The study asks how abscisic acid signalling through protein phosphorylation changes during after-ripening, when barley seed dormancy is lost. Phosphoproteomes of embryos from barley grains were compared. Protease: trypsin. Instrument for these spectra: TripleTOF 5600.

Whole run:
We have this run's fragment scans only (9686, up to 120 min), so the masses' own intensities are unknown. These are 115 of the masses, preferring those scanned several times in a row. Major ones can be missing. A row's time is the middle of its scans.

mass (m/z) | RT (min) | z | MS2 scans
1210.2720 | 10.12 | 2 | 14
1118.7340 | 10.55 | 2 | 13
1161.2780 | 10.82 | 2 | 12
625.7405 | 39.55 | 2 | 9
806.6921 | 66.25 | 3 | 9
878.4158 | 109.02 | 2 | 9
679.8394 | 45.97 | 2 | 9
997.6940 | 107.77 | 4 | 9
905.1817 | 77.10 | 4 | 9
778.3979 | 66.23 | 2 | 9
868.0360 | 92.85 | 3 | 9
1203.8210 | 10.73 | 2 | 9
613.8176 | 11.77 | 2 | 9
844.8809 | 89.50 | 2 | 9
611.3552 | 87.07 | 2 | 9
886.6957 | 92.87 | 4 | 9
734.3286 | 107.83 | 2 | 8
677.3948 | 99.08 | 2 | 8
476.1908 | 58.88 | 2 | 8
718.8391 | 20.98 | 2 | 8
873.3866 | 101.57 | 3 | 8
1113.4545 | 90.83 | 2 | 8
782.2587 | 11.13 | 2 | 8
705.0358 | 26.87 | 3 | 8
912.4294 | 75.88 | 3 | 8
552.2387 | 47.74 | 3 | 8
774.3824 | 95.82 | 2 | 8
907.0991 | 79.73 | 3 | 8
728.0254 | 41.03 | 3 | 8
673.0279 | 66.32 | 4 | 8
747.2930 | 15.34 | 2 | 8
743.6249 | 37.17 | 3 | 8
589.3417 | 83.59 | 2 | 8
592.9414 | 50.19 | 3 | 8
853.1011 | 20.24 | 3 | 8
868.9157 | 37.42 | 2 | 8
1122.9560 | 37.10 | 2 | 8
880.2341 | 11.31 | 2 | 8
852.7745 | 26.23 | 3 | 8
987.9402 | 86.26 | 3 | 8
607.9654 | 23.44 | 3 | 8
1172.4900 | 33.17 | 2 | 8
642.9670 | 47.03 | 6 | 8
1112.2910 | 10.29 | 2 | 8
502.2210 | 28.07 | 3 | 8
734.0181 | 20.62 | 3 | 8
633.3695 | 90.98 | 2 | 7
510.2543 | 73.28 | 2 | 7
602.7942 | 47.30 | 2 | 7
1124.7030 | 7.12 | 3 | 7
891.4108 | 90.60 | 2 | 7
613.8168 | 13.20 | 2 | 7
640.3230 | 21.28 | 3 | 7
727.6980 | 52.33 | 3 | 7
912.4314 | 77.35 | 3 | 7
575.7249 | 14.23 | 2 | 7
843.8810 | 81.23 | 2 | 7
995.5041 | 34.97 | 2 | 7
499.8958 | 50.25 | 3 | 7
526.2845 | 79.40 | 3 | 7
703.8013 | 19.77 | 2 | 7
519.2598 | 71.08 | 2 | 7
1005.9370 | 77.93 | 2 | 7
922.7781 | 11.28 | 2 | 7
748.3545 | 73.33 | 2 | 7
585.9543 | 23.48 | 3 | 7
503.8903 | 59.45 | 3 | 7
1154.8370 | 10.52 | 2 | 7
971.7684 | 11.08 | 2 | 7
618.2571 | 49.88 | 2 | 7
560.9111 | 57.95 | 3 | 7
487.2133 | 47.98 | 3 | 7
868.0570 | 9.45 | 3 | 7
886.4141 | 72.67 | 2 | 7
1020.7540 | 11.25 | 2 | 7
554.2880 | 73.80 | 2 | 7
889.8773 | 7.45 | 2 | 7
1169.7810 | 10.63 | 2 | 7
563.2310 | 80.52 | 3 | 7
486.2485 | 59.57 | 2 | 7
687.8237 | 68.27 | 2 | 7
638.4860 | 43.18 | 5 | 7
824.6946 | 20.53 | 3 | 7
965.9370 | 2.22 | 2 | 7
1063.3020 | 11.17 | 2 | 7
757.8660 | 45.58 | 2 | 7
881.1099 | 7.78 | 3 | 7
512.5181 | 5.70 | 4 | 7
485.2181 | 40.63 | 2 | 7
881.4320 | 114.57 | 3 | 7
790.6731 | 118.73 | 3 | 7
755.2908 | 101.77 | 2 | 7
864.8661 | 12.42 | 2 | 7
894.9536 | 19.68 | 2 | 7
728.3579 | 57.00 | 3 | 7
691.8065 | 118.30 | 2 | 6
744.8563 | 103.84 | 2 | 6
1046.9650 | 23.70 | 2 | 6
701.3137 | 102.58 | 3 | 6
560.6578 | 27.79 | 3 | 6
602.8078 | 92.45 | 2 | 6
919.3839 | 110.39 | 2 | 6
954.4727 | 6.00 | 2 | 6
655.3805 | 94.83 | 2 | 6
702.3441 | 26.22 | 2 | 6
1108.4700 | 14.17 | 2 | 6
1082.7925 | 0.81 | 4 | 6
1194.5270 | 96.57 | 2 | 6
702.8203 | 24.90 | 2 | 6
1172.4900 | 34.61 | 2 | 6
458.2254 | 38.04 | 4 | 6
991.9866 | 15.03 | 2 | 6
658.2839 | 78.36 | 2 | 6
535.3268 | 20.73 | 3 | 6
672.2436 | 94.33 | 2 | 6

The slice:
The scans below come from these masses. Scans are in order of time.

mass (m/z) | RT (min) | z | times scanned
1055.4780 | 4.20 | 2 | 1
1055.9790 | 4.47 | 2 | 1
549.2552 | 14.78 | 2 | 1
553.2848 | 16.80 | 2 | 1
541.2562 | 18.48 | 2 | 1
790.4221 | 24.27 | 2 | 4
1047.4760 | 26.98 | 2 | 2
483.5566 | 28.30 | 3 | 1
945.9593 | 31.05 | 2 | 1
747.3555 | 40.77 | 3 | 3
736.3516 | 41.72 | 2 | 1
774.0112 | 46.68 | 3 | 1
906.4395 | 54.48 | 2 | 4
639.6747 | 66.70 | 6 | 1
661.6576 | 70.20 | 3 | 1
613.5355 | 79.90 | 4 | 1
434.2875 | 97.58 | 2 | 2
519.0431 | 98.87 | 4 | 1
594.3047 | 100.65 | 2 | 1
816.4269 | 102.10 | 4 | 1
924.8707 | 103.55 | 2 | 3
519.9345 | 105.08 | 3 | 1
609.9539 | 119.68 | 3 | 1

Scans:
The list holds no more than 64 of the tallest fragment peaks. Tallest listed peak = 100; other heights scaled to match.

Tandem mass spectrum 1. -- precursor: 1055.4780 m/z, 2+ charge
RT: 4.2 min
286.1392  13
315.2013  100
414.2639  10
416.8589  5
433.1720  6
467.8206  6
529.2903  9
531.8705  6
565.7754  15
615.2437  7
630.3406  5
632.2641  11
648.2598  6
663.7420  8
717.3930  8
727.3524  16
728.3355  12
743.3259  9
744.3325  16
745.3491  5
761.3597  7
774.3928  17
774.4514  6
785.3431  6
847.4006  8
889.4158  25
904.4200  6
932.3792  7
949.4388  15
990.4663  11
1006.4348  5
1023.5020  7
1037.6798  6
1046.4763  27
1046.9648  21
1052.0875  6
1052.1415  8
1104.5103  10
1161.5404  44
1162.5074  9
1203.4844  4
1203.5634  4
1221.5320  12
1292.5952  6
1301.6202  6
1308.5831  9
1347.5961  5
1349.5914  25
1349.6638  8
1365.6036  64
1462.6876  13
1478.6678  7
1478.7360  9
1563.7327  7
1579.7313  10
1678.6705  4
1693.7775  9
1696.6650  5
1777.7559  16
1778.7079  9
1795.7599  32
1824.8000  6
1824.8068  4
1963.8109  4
Marked peaks:
315.2013,y3
414.2639,y4
529.2903,y5
630.3406,y6
774.3928,y8
889.4158,y9
990.4663,y10
1104.5103,y12
1161.5404,y13
1308.5831,y14
1365.6036,y15
1478.6678,y16
1579.7313,y17
1693.7775,y18
847.4006,y18++
1824.8068,y19
286.1392,b3
632.2641,b6
745.3491,b7
1006.4348,b10
1221.5320,b13
1696.6650,b18
1795.7599,b19
1963.8109,b21
1347.5961,y15-H2O
615.2437,b6-NH3
727.3524,b7-H2O
728.3355,b7-NH3
785.3431,b8-NH3
932.3792,b9-NH3
1203.4844,b13-H2O
1678.6705,b18-H2O
1777.7559,b19-H2O
1778.7079,b19-NH3
1046.4763,prec-H2O++
1046.9648,prec-NH3++
Top candidate: DAVMNTIGM(ox)GGGTN(deam)GSTDVPAK 98%

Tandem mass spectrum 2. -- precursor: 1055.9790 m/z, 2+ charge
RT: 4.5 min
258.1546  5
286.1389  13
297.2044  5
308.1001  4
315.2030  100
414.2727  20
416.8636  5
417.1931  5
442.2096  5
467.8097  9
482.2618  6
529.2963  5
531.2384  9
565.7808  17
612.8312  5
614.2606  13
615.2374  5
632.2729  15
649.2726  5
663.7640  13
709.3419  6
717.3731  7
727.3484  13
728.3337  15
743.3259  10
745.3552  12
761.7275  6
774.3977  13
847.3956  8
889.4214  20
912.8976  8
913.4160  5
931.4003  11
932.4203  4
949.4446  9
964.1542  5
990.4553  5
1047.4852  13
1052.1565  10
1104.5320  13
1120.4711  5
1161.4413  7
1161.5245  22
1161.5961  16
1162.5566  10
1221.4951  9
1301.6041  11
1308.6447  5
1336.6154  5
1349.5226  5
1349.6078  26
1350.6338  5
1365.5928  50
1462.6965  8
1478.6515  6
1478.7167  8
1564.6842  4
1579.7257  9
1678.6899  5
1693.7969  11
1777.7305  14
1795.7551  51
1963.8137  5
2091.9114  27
Marked peaks:
315.2030,y3
414.2727,y4
529.2963,y5
717.3731,y7
774.3977,y8
889.4214,y9
990.4553,y10
1047.4852,y11
1104.5320,y12
1161.5245,y13
1365.5928,y15
1478.6515,y16
1579.7257,y17
1693.7969,y18
847.3956,y18++
912.8976,y19++
286.1389,b3
632.2729,b6
745.3552,b7
1120.4711,b12
1795.7551,b19
1963.8137,b21
614.2606,b6-H2O
615.2374,b6-NH3
727.3484,b7-H2O
728.3337,b7-NH3
931.4003,b9-H2O
1678.6899,b18-H2O
1777.7305,b19-H2O
Top candidate: DAVMNTIGM(ox)GGGTN(deam)GSTDVPAK with an M+1 precursor 90%

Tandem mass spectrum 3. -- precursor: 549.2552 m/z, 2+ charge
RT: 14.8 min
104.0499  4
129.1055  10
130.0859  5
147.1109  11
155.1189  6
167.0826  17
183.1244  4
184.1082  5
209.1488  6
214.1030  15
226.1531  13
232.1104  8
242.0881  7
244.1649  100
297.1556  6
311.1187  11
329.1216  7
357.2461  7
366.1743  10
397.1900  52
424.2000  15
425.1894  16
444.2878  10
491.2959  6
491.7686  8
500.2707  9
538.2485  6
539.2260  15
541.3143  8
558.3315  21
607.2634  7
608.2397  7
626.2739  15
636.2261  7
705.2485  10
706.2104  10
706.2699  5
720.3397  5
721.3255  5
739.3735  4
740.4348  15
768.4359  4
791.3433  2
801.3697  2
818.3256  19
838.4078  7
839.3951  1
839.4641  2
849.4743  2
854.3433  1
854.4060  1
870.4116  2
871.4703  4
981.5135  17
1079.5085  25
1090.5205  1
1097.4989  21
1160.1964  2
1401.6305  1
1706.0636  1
Marked peaks:
147.1109,y1
244.1649,y2
357.2461,y3
444.2878,y4
558.3315,y5
838.4078,y7
854.3433,b7
130.0859,y1-NH3
226.1531,y2-H2O
740.4348,y7-H3PO4
871.4703,y8-H3PO4
329.1216,b3-H3PO4
636.2261,b5-H2O
232.1104,a2
500.2707,prec-H3PO4++
1097.4989,prec
104.0499,imm. M
Top candidate: QMS(ph)INSIPK 99%

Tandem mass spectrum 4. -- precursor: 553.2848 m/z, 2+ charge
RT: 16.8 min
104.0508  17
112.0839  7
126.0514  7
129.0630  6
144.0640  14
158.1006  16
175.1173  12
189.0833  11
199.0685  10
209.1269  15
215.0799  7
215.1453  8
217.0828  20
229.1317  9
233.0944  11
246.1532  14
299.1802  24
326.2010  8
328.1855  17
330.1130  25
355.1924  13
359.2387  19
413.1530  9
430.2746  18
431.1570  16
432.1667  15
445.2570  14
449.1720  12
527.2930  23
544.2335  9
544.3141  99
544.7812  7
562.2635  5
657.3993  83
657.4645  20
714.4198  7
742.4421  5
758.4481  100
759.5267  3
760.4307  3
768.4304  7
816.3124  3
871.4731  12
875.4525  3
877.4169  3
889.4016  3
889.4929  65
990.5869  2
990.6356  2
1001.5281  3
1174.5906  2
Marked peaks:
175.1173,y1
246.1532,y2
359.2387,y3
430.2746,y4
544.3141,y5
657.3993,y6
758.4481,y7
889.4929,y8
445.2570,y8++
217.0828,b2
449.1720,b4
562.2635,b5
229.1317,y2-NH3
527.2930,y5-NH3
871.4731,y8-H2O
199.0685,b2-H2O
330.1130,b3-H2O
431.1570,b4-H2O
544.2335,b5-H2O
189.0833,a2
544.7812,prec-NH3++
233.0944,int(TM)
104.0508,imm. M
Top candidate: DTMTINALAR 99%

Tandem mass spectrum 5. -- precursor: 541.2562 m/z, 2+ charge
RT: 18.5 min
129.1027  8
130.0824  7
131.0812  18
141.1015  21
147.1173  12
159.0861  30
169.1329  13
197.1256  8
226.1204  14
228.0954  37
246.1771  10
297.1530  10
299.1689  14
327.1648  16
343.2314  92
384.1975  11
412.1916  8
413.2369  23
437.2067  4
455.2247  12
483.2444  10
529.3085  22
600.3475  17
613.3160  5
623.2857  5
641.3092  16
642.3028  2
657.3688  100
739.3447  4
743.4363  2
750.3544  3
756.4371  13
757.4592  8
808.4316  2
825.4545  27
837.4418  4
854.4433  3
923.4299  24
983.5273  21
Marked peaks:
246.1771,y2
343.2314,y3
529.3085,y4
600.3475,y5
657.3688,y6
756.4371,y7
923.4299,y8
129.1027,y1-H2O
825.4545,y8-H3PO4
413.2369,y8-H3PO4++
228.0954,b3-H3PO4
327.1648,b4-H3PO4
455.2247,b6-H3PO4
641.3092,b7-H3PO4
131.0812,a2
169.1329,int(PV-CO)
197.1256,int(PV)
412.1916,int(GAWP)
Top candidate: SAS(ph)VGAWPVK 98%

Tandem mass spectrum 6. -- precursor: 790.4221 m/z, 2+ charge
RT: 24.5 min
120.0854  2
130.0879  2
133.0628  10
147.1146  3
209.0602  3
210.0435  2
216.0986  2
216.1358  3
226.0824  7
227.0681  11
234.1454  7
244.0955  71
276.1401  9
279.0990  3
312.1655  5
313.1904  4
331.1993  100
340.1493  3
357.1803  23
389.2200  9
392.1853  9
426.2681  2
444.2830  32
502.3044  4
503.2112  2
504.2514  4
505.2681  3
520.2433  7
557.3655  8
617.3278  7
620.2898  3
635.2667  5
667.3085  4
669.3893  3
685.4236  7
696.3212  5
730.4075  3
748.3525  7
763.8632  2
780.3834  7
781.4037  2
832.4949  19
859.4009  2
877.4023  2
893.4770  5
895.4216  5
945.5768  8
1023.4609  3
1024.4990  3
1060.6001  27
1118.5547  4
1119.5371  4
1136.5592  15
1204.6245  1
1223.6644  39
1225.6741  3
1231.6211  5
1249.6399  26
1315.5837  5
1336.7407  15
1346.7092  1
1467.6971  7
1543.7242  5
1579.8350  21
Marked peaks:
147.1146,y1
234.1454,y2
331.1993,y3
444.2830,y4
557.3655,y5
685.4236,y6
832.4949,y7
945.5768,y8
1060.6001,y9
1223.6644,y10
1336.7407,y11
244.0955,b2
357.1803,b3
520.2433,b4
635.2667,b5
748.3525,b6
895.4216,b7
1023.4609,b8
1136.5592,b9
1249.6399,b10
1346.7092,b11
130.0879,y1-NH3
216.1358,y2-H2O
313.1904,y3-H2O
426.2681,y4-H2O
226.0824,b2-H2O
227.0681,b2-NH3
340.1493,b3-NH3
503.2112,b4-NH3
877.4023,b7-H2O
1118.5547,b9-H2O
1119.5371,b9-NH3
1231.6211,b10-H2O
216.0986,a2
781.4037,prec-H2O++
1579.8350,prec
279.0990,int(YD)
389.2200,int(IFQ)
392.1853,int(IYD)
502.3044,int(IFQL)
505.2681,int(IYDI)
Top candidate: DQIYDIFQLLPSK 99%

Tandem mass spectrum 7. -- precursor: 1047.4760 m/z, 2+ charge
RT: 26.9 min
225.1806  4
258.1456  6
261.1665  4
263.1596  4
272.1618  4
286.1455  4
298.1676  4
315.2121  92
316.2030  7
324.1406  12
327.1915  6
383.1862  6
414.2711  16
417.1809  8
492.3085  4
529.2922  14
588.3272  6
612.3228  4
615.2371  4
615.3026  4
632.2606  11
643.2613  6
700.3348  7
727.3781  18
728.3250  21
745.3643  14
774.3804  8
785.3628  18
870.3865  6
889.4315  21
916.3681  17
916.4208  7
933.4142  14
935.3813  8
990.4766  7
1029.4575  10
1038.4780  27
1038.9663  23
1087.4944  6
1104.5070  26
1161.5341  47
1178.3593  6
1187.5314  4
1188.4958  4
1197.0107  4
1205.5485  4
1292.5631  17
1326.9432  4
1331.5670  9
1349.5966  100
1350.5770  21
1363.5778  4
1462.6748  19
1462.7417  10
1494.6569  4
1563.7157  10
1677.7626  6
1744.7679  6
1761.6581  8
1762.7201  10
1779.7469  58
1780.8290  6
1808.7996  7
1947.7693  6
Against scan 1, this peptide measures about 16.00 Da lighter. The peaks in common include scan 1's b6, b7, y4, y5, y9, y10, y12 and y13. Shifted by that mass: scan 1's b13 to 1205.5485, b19 to 1779.7469, y14 to 1292.5631, y15 to 1349.5966, y16 to 1462.6748.
Marked peaks:
414.2711,y4
529.2922,y5
889.4315,y9
990.4766,y10
1104.5070,y12
1161.5341,y13
1292.5631,y14
1349.5966,y15
1462.6748,y16
1563.7157,y17
1677.7626,y18
1808.7996,y19
417.1809,b4
632.2606,b6
745.3643,b7
933.4142,b9
1205.5485,b13
1779.7469,b19
1087.4944,y12-NH3
1331.5670,y15-H2O
615.2371,b6-NH3
728.3250,b7-NH3
785.3628,b8-NH3
1029.4575,b11-H2O
1187.5314,b13-H2O
1188.4958,b13-NH3
1762.7201,b19-NH3
258.1456,a3
1038.4780,prec-H2O++
1038.9663,prec-NH3++
272.1618,int(TIG)
Top candidate: DAVMNTIGMGGGTN(deam)GSTDVPAK 90%

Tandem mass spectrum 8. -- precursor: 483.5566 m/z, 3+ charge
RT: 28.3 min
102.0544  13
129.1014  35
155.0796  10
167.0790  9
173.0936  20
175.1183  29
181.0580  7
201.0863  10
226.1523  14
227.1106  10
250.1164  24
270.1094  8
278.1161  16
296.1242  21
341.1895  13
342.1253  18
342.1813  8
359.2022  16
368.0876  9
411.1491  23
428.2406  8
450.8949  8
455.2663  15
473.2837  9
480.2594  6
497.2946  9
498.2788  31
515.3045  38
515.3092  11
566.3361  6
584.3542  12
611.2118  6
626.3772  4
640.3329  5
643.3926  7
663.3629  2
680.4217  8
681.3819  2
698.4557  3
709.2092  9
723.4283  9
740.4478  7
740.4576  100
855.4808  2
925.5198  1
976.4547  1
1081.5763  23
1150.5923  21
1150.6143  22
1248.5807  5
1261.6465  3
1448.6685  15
Marked peaks:
175.1183,y1
515.3045,y4
643.3926,y5
740.4478,y6
855.4808,y7
428.2406,y7++
1081.5763,y9
1248.5807,y10
201.0863,b2
368.0876,b3
709.2092,b6
497.2946,y4-H2O
498.2788,y4-NH3
626.3772,y5-NH3
723.4283,y6-NH3
1150.5923,y10-H3PO4
640.3329,y11-H3PO4++
270.1094,b3-H3PO4
173.0936,a2
450.8949,prec-H3PO4+++
102.0544,imm. E
Top candidate: AES(ph)PEDPKPSRR 99%

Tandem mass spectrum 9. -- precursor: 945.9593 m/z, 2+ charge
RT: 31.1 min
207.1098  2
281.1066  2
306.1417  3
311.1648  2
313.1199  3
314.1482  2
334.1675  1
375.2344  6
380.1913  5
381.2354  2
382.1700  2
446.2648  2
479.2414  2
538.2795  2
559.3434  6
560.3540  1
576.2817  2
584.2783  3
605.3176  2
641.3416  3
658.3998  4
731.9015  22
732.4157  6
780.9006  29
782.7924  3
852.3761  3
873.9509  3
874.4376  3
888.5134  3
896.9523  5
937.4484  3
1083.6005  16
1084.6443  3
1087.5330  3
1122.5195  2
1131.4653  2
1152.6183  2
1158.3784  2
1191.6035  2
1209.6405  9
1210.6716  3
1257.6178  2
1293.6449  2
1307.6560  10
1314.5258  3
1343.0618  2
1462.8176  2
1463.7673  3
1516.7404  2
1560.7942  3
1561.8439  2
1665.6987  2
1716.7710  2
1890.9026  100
Marked peaks:
375.2344,y3
446.2648,y4
1083.6005,y10
1307.6560,y12
1560.7942,y15
780.9006,y15++
584.2783,b6
1716.7710,b17
1152.6183,y11-H3PO4
1209.6405,y12-H3PO4
1462.8176,y15-H3PO4
731.9015,y15-H3PO4++
1314.5258,b13-H2O
937.4484,prec-NH3++
1890.9026,prec
Top candidate: GSWPGVGS(ph)PVNDVLASLR 90%

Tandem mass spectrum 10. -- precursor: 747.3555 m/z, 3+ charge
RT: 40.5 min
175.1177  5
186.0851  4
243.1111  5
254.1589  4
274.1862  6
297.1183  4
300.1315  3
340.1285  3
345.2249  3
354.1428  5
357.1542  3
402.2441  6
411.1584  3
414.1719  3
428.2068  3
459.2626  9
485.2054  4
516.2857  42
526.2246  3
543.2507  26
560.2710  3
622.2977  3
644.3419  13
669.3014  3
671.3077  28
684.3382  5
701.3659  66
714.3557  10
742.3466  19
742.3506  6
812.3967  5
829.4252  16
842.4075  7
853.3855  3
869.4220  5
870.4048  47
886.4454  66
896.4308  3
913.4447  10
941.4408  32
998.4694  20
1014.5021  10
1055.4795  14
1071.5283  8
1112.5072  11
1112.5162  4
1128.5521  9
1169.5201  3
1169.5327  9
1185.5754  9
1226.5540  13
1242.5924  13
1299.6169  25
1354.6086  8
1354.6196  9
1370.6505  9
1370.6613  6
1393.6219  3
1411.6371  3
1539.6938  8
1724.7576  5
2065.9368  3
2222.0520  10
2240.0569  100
Marked peaks:
175.1177,y1
274.1862,y2
345.2249,y3
402.2441,y4
459.2626,y5
516.2857,y6
644.3419,y7
701.3659,y8
829.4252,y9
886.4454,y10
1014.5021,y11
1071.5283,y12
1128.5521,y13
1185.5754,y14
1242.5924,y15
1299.6169,y16
1370.6505,y17
254.1589,b2
543.2507,b5
671.3077,b6
742.3466,b7
870.4048,b8
941.4408,b9
998.4694,b10
1055.4795,b11
1112.5072,b12
1169.5327,b13
1226.5540,b14
1354.6086,b15
1411.6371,b16
1539.6938,b17
1724.7576,b19
2065.9368,b24
684.3382,y8-NH3
812.3967,y9-NH3
869.4220,y10-NH3
526.2246,b5-NH3
853.3855,b8-NH3
669.3014,b15-NH3++
1393.6219,b16-H2O
714.3557,a7
842.4075,a8
913.4447,a9
2240.0569,prec
186.0851,int(GQ)
300.1315,int(GGGQ)
Top candidate: RPSSDQAQAGGGGGQGQGQGGGAVR 99%

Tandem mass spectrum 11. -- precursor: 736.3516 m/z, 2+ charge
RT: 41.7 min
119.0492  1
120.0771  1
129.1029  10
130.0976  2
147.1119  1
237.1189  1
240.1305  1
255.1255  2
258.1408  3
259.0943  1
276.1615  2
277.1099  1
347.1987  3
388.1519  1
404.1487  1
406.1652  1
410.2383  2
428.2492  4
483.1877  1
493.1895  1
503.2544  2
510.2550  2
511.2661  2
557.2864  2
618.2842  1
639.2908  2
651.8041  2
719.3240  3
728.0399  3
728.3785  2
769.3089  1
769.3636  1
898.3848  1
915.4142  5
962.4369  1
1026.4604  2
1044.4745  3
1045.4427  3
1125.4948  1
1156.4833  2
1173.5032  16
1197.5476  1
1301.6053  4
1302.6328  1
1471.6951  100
Marked peaks:
147.1119,y1
347.1987,y3
510.2550,y4
639.2908,y5
915.4142,y7
1173.5032,y9
1301.6053,y10
428.2492,b4
557.2864,b5
962.4369,b8
1125.4948,b9
129.1029,y1-H2O
258.1408,y2-H2O
898.3848,y7-NH3
1026.4604,y8-H2O
1156.4833,y9-NH3
410.2383,b4-H2O
1471.6951,prec
493.1895,int(EEYA)
Top candidate: GLKEEFEEYAEK 99%

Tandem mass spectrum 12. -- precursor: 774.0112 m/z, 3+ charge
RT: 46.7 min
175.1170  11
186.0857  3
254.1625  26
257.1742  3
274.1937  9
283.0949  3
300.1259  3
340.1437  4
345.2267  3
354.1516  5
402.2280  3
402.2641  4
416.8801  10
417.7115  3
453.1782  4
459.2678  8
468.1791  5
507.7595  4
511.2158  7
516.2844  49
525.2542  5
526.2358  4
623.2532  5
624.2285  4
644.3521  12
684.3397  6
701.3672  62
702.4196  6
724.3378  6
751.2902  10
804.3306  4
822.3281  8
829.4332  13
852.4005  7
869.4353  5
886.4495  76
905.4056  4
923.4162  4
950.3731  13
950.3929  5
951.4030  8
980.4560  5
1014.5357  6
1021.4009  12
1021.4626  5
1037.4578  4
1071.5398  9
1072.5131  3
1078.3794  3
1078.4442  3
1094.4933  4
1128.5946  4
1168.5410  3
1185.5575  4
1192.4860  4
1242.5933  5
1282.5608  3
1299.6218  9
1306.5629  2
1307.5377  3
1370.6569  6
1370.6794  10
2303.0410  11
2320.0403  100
Relative to scan 10, this peptide measures about 79.97 Da heavier. Recurring here: scan 10's y8, y9, y10, y12, y14, y15, y16 and y17. Moved by the same mass: that scan's b6 to 751.2902, b7 to 822.3281, b8 to 950.3731, b9 to 1021.4009, b10 to 1078.4442.
Marked peaks:
175.1170,y1
345.2267,y3
459.2678,y5
516.2844,y6
644.3521,y7
701.3672,y8
829.4332,y9
886.4495,y10
507.7595,y11++
1071.5398,y12
1185.5575,y14
1242.5933,y15
1299.6218,y16
1370.6569,y17
254.1625,b2
751.2902,b6
822.3281,b7
950.3731,b8
1021.4009,b9
511.2158,b9++
1078.4442,b10
1192.4860,b12
684.3397,y8-NH3
869.4353,y10-NH3
1168.5410,y14-NH3
724.3378,b7-H3PO4
852.4005,b8-H3PO4
923.4162,b9-H3PO4
980.4560,b10-H3PO4
1037.4578,b11-H3PO4
1094.4933,b12-H3PO4
2320.0403,prec
Top candidate: RPSS(ph)DQAQAGGGGGQGQGQGGGAVR 50% or RPS(ph)SDQAQAGGGGGQGQGQGGGAVR 50%
These differ only in where the modification sits.

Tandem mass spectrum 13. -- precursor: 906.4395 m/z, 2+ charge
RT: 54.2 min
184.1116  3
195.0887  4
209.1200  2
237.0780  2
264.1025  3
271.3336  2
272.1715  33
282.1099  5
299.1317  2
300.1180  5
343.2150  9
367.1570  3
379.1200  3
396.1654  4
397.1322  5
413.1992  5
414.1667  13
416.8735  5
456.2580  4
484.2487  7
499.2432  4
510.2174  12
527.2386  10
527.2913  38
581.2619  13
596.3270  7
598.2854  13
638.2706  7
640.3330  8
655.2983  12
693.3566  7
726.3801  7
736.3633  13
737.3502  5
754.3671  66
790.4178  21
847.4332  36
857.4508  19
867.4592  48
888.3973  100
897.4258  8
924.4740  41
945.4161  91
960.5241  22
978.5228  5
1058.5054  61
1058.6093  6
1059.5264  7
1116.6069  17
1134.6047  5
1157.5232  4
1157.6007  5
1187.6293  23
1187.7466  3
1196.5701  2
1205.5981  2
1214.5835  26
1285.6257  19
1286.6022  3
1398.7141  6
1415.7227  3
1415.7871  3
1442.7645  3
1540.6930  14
Marked peaks:
272.1715,y2
343.2150,y3
527.2913,y5
888.3973,y8
945.4161,y9
1058.5054,y10
1214.5835,y12
1285.6257,y13
1398.7141,y14
299.1317,b3
414.1667,b4
527.2386,b5
598.2854,b6
655.2983,b7
754.3671,b8
867.4592,b9
924.4740,b10
1540.6930,b16
693.3566,y7-H3PO4
790.4178,y8-H3PO4
847.4332,y9-H3PO4
960.5241,y10-H3PO4
1116.6069,y12-H3PO4
1196.5701,y12-H2O
1415.7871,y15-H3PO4
282.1099,b3-NH3
397.1322,b4-NH3
510.2174,b5-NH3
581.2619,b6-NH3
638.2706,b7-NH3
736.3633,b8-H2O
737.3502,b8-NH3
184.1116,a2
726.3801,a8
857.4508,prec-H3PO4++
897.4258,prec-H2O++
300.1180,int(PSD)
413.1992,int(PSDL)
Top candidate: NPSDLAGVLGPPS(ph)PSAPR 98%

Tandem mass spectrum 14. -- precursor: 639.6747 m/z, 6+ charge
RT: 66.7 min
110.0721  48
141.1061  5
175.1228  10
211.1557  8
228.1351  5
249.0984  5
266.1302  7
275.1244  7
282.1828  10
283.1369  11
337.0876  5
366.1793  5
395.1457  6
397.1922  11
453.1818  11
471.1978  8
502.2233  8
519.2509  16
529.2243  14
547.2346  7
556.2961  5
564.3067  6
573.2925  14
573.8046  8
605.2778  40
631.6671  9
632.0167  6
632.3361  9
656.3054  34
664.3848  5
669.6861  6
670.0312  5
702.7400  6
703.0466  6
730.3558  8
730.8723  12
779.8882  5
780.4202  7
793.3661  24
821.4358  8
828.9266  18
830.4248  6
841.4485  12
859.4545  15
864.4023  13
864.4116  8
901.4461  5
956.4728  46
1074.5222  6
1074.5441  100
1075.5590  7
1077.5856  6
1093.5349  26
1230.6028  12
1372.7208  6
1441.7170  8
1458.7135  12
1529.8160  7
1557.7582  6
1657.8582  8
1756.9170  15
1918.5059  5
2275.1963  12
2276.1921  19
Marked peaks:
519.2509,y4
656.3054,y5
793.3661,y6
397.1922,y6++
864.4116,y7
1074.5441,y9
573.2925,y10++
1372.7208,y12
821.4358,y15++
2276.1921,y21
841.4485,b8
956.4728,b9
1093.5349,b10
1230.6028,b11
1458.7135,b13
1557.7582,b14
828.9266,b15++
631.6671,b17+++
1657.8582,b31++
502.2233,y4-NH3
2275.1963,b21-H2O
228.1351,int(NL)
275.1244,int(HH)
282.1828,int(LAP)
283.1369,int(PAN)
366.1793,int(HLD)
556.2961,int(PLAHH)
110.0721,imm. H
Top candidate: RLIANASDDHHLDVVVHLVSTPANLAPLAHHQTDR 90%

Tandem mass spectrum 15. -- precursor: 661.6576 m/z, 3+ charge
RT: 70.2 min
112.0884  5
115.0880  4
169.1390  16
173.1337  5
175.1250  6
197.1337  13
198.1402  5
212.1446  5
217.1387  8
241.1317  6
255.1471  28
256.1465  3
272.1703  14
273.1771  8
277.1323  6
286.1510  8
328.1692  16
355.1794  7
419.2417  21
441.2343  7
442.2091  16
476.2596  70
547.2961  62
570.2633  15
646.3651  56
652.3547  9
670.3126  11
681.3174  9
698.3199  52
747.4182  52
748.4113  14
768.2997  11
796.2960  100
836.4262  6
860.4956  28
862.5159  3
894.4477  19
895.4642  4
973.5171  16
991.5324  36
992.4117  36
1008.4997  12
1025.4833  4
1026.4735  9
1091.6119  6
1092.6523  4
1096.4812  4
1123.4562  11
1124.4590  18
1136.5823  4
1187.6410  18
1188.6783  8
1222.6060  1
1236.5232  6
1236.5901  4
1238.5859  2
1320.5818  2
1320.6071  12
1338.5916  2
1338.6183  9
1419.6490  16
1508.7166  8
Marked peaks:
272.1703,y2
419.2417,y3
476.2596,y4
547.2961,y5
646.3651,y6
747.4182,y7
860.4956,y8
991.5324,y9
1187.6410,y11
286.1510,b2
796.2960,b6
992.4117,b8
1123.4562,b9
1236.5232,b10
255.1471,y2-NH3
973.5171,y9-H2O
442.2091,b4-H3PO4
570.2633,b5-H3PO4
698.3199,b6-H3PO4
894.4477,b8-H3PO4
1025.4833,b9-H3PO4
768.2997,a6
328.1692,int(PVM)
Top candidate: RES(ph)SQQPVMLTVAGFPR 50% or RESS(ph)QQPVMLTVAGFPR 45%
These differ only in where the modification sits.

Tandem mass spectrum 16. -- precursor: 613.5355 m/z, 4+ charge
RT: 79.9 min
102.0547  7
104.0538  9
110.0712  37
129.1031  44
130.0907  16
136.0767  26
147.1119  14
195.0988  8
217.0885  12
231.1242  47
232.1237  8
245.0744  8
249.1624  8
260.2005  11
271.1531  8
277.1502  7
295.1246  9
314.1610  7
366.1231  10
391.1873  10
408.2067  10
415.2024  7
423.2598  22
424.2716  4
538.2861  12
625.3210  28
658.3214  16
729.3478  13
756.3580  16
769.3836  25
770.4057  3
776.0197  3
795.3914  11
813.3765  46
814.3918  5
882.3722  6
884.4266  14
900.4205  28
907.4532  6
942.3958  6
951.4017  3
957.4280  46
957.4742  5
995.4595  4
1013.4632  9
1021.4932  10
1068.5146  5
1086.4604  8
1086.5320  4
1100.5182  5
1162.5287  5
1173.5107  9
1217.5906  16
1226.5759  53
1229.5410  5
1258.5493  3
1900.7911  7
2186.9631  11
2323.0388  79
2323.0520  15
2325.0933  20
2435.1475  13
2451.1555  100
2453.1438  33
Marked peaks:
147.1119,y1
260.2005,y2
423.2598,y3
538.2861,y4
625.3210,y5
756.3580,y6
813.3765,y7
900.4205,y8
957.4280,y9
1086.4604,y10
1173.5107,y11
2323.0388,y22
129.1031,y1-H2O
271.1531,int(GGR)
408.2067,int(HGGR)
102.0547,imm. E
104.0538,imm. M
110.0712,imm. H
136.0767,imm. Y
Top candidate: KHGGRPESGKDESEGSGMSDYLK 99%

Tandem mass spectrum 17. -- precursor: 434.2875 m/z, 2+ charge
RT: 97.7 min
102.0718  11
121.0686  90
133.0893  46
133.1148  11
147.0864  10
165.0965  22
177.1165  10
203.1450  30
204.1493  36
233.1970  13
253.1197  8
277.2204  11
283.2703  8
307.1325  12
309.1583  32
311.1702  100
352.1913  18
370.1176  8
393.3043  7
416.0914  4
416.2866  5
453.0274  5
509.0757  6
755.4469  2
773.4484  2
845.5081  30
Marked peaks: no assignments
Top candidate: unassigned

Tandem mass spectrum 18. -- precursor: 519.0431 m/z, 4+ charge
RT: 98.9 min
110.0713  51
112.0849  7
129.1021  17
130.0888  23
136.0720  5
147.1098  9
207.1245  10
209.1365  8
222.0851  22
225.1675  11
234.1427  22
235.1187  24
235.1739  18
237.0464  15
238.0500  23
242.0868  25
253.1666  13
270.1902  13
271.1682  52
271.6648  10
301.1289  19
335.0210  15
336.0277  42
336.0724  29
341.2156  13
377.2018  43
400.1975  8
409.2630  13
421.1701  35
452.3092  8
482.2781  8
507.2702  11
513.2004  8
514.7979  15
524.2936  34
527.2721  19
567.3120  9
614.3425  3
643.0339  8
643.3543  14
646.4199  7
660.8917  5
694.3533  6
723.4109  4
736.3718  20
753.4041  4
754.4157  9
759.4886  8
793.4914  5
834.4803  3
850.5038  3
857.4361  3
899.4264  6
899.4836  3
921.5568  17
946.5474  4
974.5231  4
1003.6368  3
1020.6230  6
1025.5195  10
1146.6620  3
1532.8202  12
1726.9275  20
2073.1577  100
Marked peaks:
147.1098,y1
234.1427,y2
921.5568,y8
1020.6230,y9
660.8917,y11++
1532.8202,y13
270.1902,b2
271.1682,b4++
753.4041,b6
377.2018,b6++
527.2721,b8++
1726.9275,b14
129.1021,y1-H2O
130.0888,y1-NH3
253.1666,b2-NH3
409.2630,b3-NH3
524.2936,b4-NH3
736.3718,b6-NH3
899.4264,b7-NH3
400.1975,int(YHV)
110.0713,imm. H
112.0849,imm. R-NH3
136.0720,imm. Y
Top candidate: RIRDPDYHVALRPHLSK 90%

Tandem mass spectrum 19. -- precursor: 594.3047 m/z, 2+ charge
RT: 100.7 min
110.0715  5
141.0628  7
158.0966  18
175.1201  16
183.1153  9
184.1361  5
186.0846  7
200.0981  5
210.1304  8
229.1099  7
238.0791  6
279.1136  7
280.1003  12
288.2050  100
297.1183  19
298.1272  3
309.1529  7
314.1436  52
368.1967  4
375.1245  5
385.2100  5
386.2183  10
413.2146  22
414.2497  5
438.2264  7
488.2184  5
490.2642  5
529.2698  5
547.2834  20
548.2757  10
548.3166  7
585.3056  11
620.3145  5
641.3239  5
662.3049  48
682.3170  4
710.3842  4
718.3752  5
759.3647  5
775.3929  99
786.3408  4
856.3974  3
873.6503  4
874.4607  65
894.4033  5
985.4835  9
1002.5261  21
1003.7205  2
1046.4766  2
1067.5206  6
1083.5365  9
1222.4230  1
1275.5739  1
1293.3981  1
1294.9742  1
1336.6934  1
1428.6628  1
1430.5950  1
Marked peaks:
175.1201,y1
288.2050,y2
490.2642,y4
547.2834,y5
662.3049,y6
775.3929,y7
874.4607,y8
1002.5261,y9
186.0846,b2
314.1436,b3
413.2146,b4
641.3239,b6
529.2698,y5-H2O
985.4835,y9-NH3
297.1183,b3-NH3
585.3056,prec-H2O++
385.2100,int(VLDG)
Top candidate: NAQVLDGSDIR 99%

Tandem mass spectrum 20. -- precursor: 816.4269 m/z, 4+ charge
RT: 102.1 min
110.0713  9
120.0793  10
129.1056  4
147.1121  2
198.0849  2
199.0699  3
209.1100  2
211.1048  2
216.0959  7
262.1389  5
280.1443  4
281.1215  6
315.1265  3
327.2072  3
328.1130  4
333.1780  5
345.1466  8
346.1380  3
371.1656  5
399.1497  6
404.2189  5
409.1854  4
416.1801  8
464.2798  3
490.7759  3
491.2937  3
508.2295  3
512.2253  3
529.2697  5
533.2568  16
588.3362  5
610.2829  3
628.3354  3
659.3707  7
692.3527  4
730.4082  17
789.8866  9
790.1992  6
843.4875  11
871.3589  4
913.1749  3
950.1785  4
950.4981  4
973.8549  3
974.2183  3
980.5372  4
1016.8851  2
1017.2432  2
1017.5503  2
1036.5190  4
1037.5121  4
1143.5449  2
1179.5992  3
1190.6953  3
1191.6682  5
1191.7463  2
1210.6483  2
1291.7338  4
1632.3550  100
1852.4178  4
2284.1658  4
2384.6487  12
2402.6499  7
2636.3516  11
Marked peaks:
147.1121,y1
262.1389,y2
333.1780,y3
404.2189,y4
588.3362,y6
659.3707,y7
730.4082,y8
843.4875,y9
980.5372,y10
490.7759,y10++
1190.6953,y12
1291.7338,y13
216.0959,b2
345.1466,b3
416.1801,b4
529.2697,b5
628.3354,b6
1036.5190,b10
198.0849,b2-H2O
199.0699,b2-NH3
328.1130,b3-NH3
399.1497,b4-NH3
512.2253,b5-NH3
409.1854,int(AAHE)
110.0713,imm. H
Top candidate: TNEALVAAHEAASEAGHAQITPLHLAAALAADK 99%

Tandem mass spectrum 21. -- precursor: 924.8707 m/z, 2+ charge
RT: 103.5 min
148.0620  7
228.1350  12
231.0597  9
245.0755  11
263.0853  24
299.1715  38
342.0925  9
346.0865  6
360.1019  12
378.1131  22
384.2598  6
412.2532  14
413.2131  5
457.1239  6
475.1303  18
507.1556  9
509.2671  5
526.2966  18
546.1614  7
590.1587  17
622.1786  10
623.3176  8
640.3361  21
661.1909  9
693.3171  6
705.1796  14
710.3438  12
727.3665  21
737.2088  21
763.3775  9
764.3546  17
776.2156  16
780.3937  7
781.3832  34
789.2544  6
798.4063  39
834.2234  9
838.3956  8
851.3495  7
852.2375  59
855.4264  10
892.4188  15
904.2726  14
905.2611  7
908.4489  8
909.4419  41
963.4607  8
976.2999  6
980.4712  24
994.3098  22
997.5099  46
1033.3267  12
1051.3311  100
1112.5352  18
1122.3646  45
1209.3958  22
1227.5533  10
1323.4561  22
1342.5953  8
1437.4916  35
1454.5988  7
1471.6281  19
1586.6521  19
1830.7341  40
Marked peaks: no assignments
Top candidate: RSGSSSSSSSSEDDGM(ox)GGR 25% or DDADDEASHGDRC(cam)EKK with an M+1 precursor 20% or C(cam)EC(cam)SHEDDEANKAGAR 10% or something else 45%
More than one sequence is compatible with the scan.

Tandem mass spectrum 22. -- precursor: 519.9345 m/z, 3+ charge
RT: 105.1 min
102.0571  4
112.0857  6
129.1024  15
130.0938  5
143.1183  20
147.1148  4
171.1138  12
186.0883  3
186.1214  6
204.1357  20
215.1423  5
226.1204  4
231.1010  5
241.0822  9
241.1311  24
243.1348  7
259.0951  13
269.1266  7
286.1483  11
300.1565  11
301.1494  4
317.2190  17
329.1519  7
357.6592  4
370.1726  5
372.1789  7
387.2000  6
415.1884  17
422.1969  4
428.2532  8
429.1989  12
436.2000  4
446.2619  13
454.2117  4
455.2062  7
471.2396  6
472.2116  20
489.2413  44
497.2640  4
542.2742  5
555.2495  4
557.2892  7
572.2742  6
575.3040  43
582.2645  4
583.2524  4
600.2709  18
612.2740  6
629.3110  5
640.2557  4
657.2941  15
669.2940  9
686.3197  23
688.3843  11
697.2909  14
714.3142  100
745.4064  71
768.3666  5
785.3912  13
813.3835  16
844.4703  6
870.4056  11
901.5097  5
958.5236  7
Marked peaks:
147.1148,y1
204.1357,y2
317.2190,y3
446.2619,y4
575.3040,y5
688.3843,y6
745.4064,y7
844.4703,y8
901.5097,y9
958.5236,y10
286.1483,b2
415.1884,b3
472.2116,b4
600.2709,b5
657.2941,b6
329.1519,b6++
714.3142,b7
357.6592,b7++
813.3835,b8
870.4056,b9
129.1024,y1-H2O
186.1214,y2-H2O
428.2532,y4-H2O
557.2892,y5-H2O
269.1266,b2-NH3
454.2117,b4-H2O
582.2645,b5-H2O
583.2524,b5-NH3
697.2909,b7-NH3
612.2740,b12-H2O++
387.2000,a3
572.2742,a5
686.3197,a7
785.3912,a8
143.1183,int(GL-CO)
171.1138,int(GL)
186.0883,int(GQ)
243.1348,int(LE)
300.1565,int(GLE)
372.1789,int(LEE)
429.1989,int(GLEE)
112.0857,imm. R-NH3
Top candidate: REEGQGGVGLEEIGK 99%

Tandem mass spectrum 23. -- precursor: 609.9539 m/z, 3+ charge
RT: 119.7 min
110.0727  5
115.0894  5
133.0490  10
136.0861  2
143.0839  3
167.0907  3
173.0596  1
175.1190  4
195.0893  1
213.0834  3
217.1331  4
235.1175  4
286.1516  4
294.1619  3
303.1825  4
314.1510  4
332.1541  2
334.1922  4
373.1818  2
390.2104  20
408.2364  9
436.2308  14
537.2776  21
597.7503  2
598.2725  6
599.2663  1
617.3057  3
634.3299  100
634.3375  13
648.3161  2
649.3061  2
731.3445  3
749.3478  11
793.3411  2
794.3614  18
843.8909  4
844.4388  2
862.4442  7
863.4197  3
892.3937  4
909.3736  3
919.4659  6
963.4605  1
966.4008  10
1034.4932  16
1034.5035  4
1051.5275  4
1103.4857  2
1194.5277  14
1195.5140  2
Marked peaks:
175.1190,y1
303.1825,y2
390.2104,y3
537.2776,y4
634.3299,y5
794.3614,y6
966.4008,y8
143.0839,b2
436.2308,b5
648.3161,b7
749.3478,b8
862.4442,b9
919.4659,b10
1034.4932,b11
1194.5277,b12
286.1516,y2-NH3
373.1818,y3-NH3
617.3057,y5-NH3
731.3445,b8-H2O
844.4388,b9-H2O
408.2364,a5
195.0893,int(GH)
235.1175,int(HP)
599.2663,int(PDTLGD)
110.0727,imm. H
Top candidate: AAVGHPDTLGDC(cam)PFSQR 99%

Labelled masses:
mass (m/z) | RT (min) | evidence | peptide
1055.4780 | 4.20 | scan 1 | DAVMNTIGM(ox)GGGTN(deam)GSTDVPAK
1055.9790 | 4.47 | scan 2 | DAVMNTIGM(ox)GGGTN(deam)GSTDVPAK with an M+1 precursor
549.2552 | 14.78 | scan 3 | QMS(ph)INSIPK
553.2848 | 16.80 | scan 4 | DTMTINALAR
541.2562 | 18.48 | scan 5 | SAS(ph)VGAWPVK
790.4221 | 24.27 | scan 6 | DQIYDIFQLLPSK
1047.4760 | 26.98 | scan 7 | DAVMNTIGMGGGTN(deam)GSTDVPAK
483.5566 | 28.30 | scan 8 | AES(ph)PEDPKPSRR
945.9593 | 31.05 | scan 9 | GSWPGVGS(ph)PVNDVLASLR
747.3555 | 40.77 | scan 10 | RPSSDQAQAGGGGGQGQGQGGGAVR
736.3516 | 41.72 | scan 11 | GLKEEFEEYAEK
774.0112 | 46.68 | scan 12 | RPSS(ph)DQAQAGGGGGQGQGQGGGAVR (site uncertain)
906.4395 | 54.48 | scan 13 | NPSDLAGVLGPPS(ph)PSAPR
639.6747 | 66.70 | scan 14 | RLIANASDDHHLDVVVHLVSTPANLAPLAHHQTDR
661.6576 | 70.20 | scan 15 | RES(ph)SQQPVMLTVAGFPR (site uncertain)
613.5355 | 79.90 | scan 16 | KHGGRPESGKDESEGSGMSDYLK
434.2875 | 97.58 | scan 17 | no label
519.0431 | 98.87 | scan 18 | RIRDPDYHVALRPHLSK
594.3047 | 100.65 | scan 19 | NAQVLDGSDIR
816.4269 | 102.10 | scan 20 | TNEALVAAHEAASEAGHAQITPLHLAAALAADK
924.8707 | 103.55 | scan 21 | RSGSSSSSSSSEDDGM(ox)GGR (only a guess)
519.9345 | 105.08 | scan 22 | REEGQGGVGLEEIGK
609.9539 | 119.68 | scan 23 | AAVGHPDTLGDC(cam)PFSQR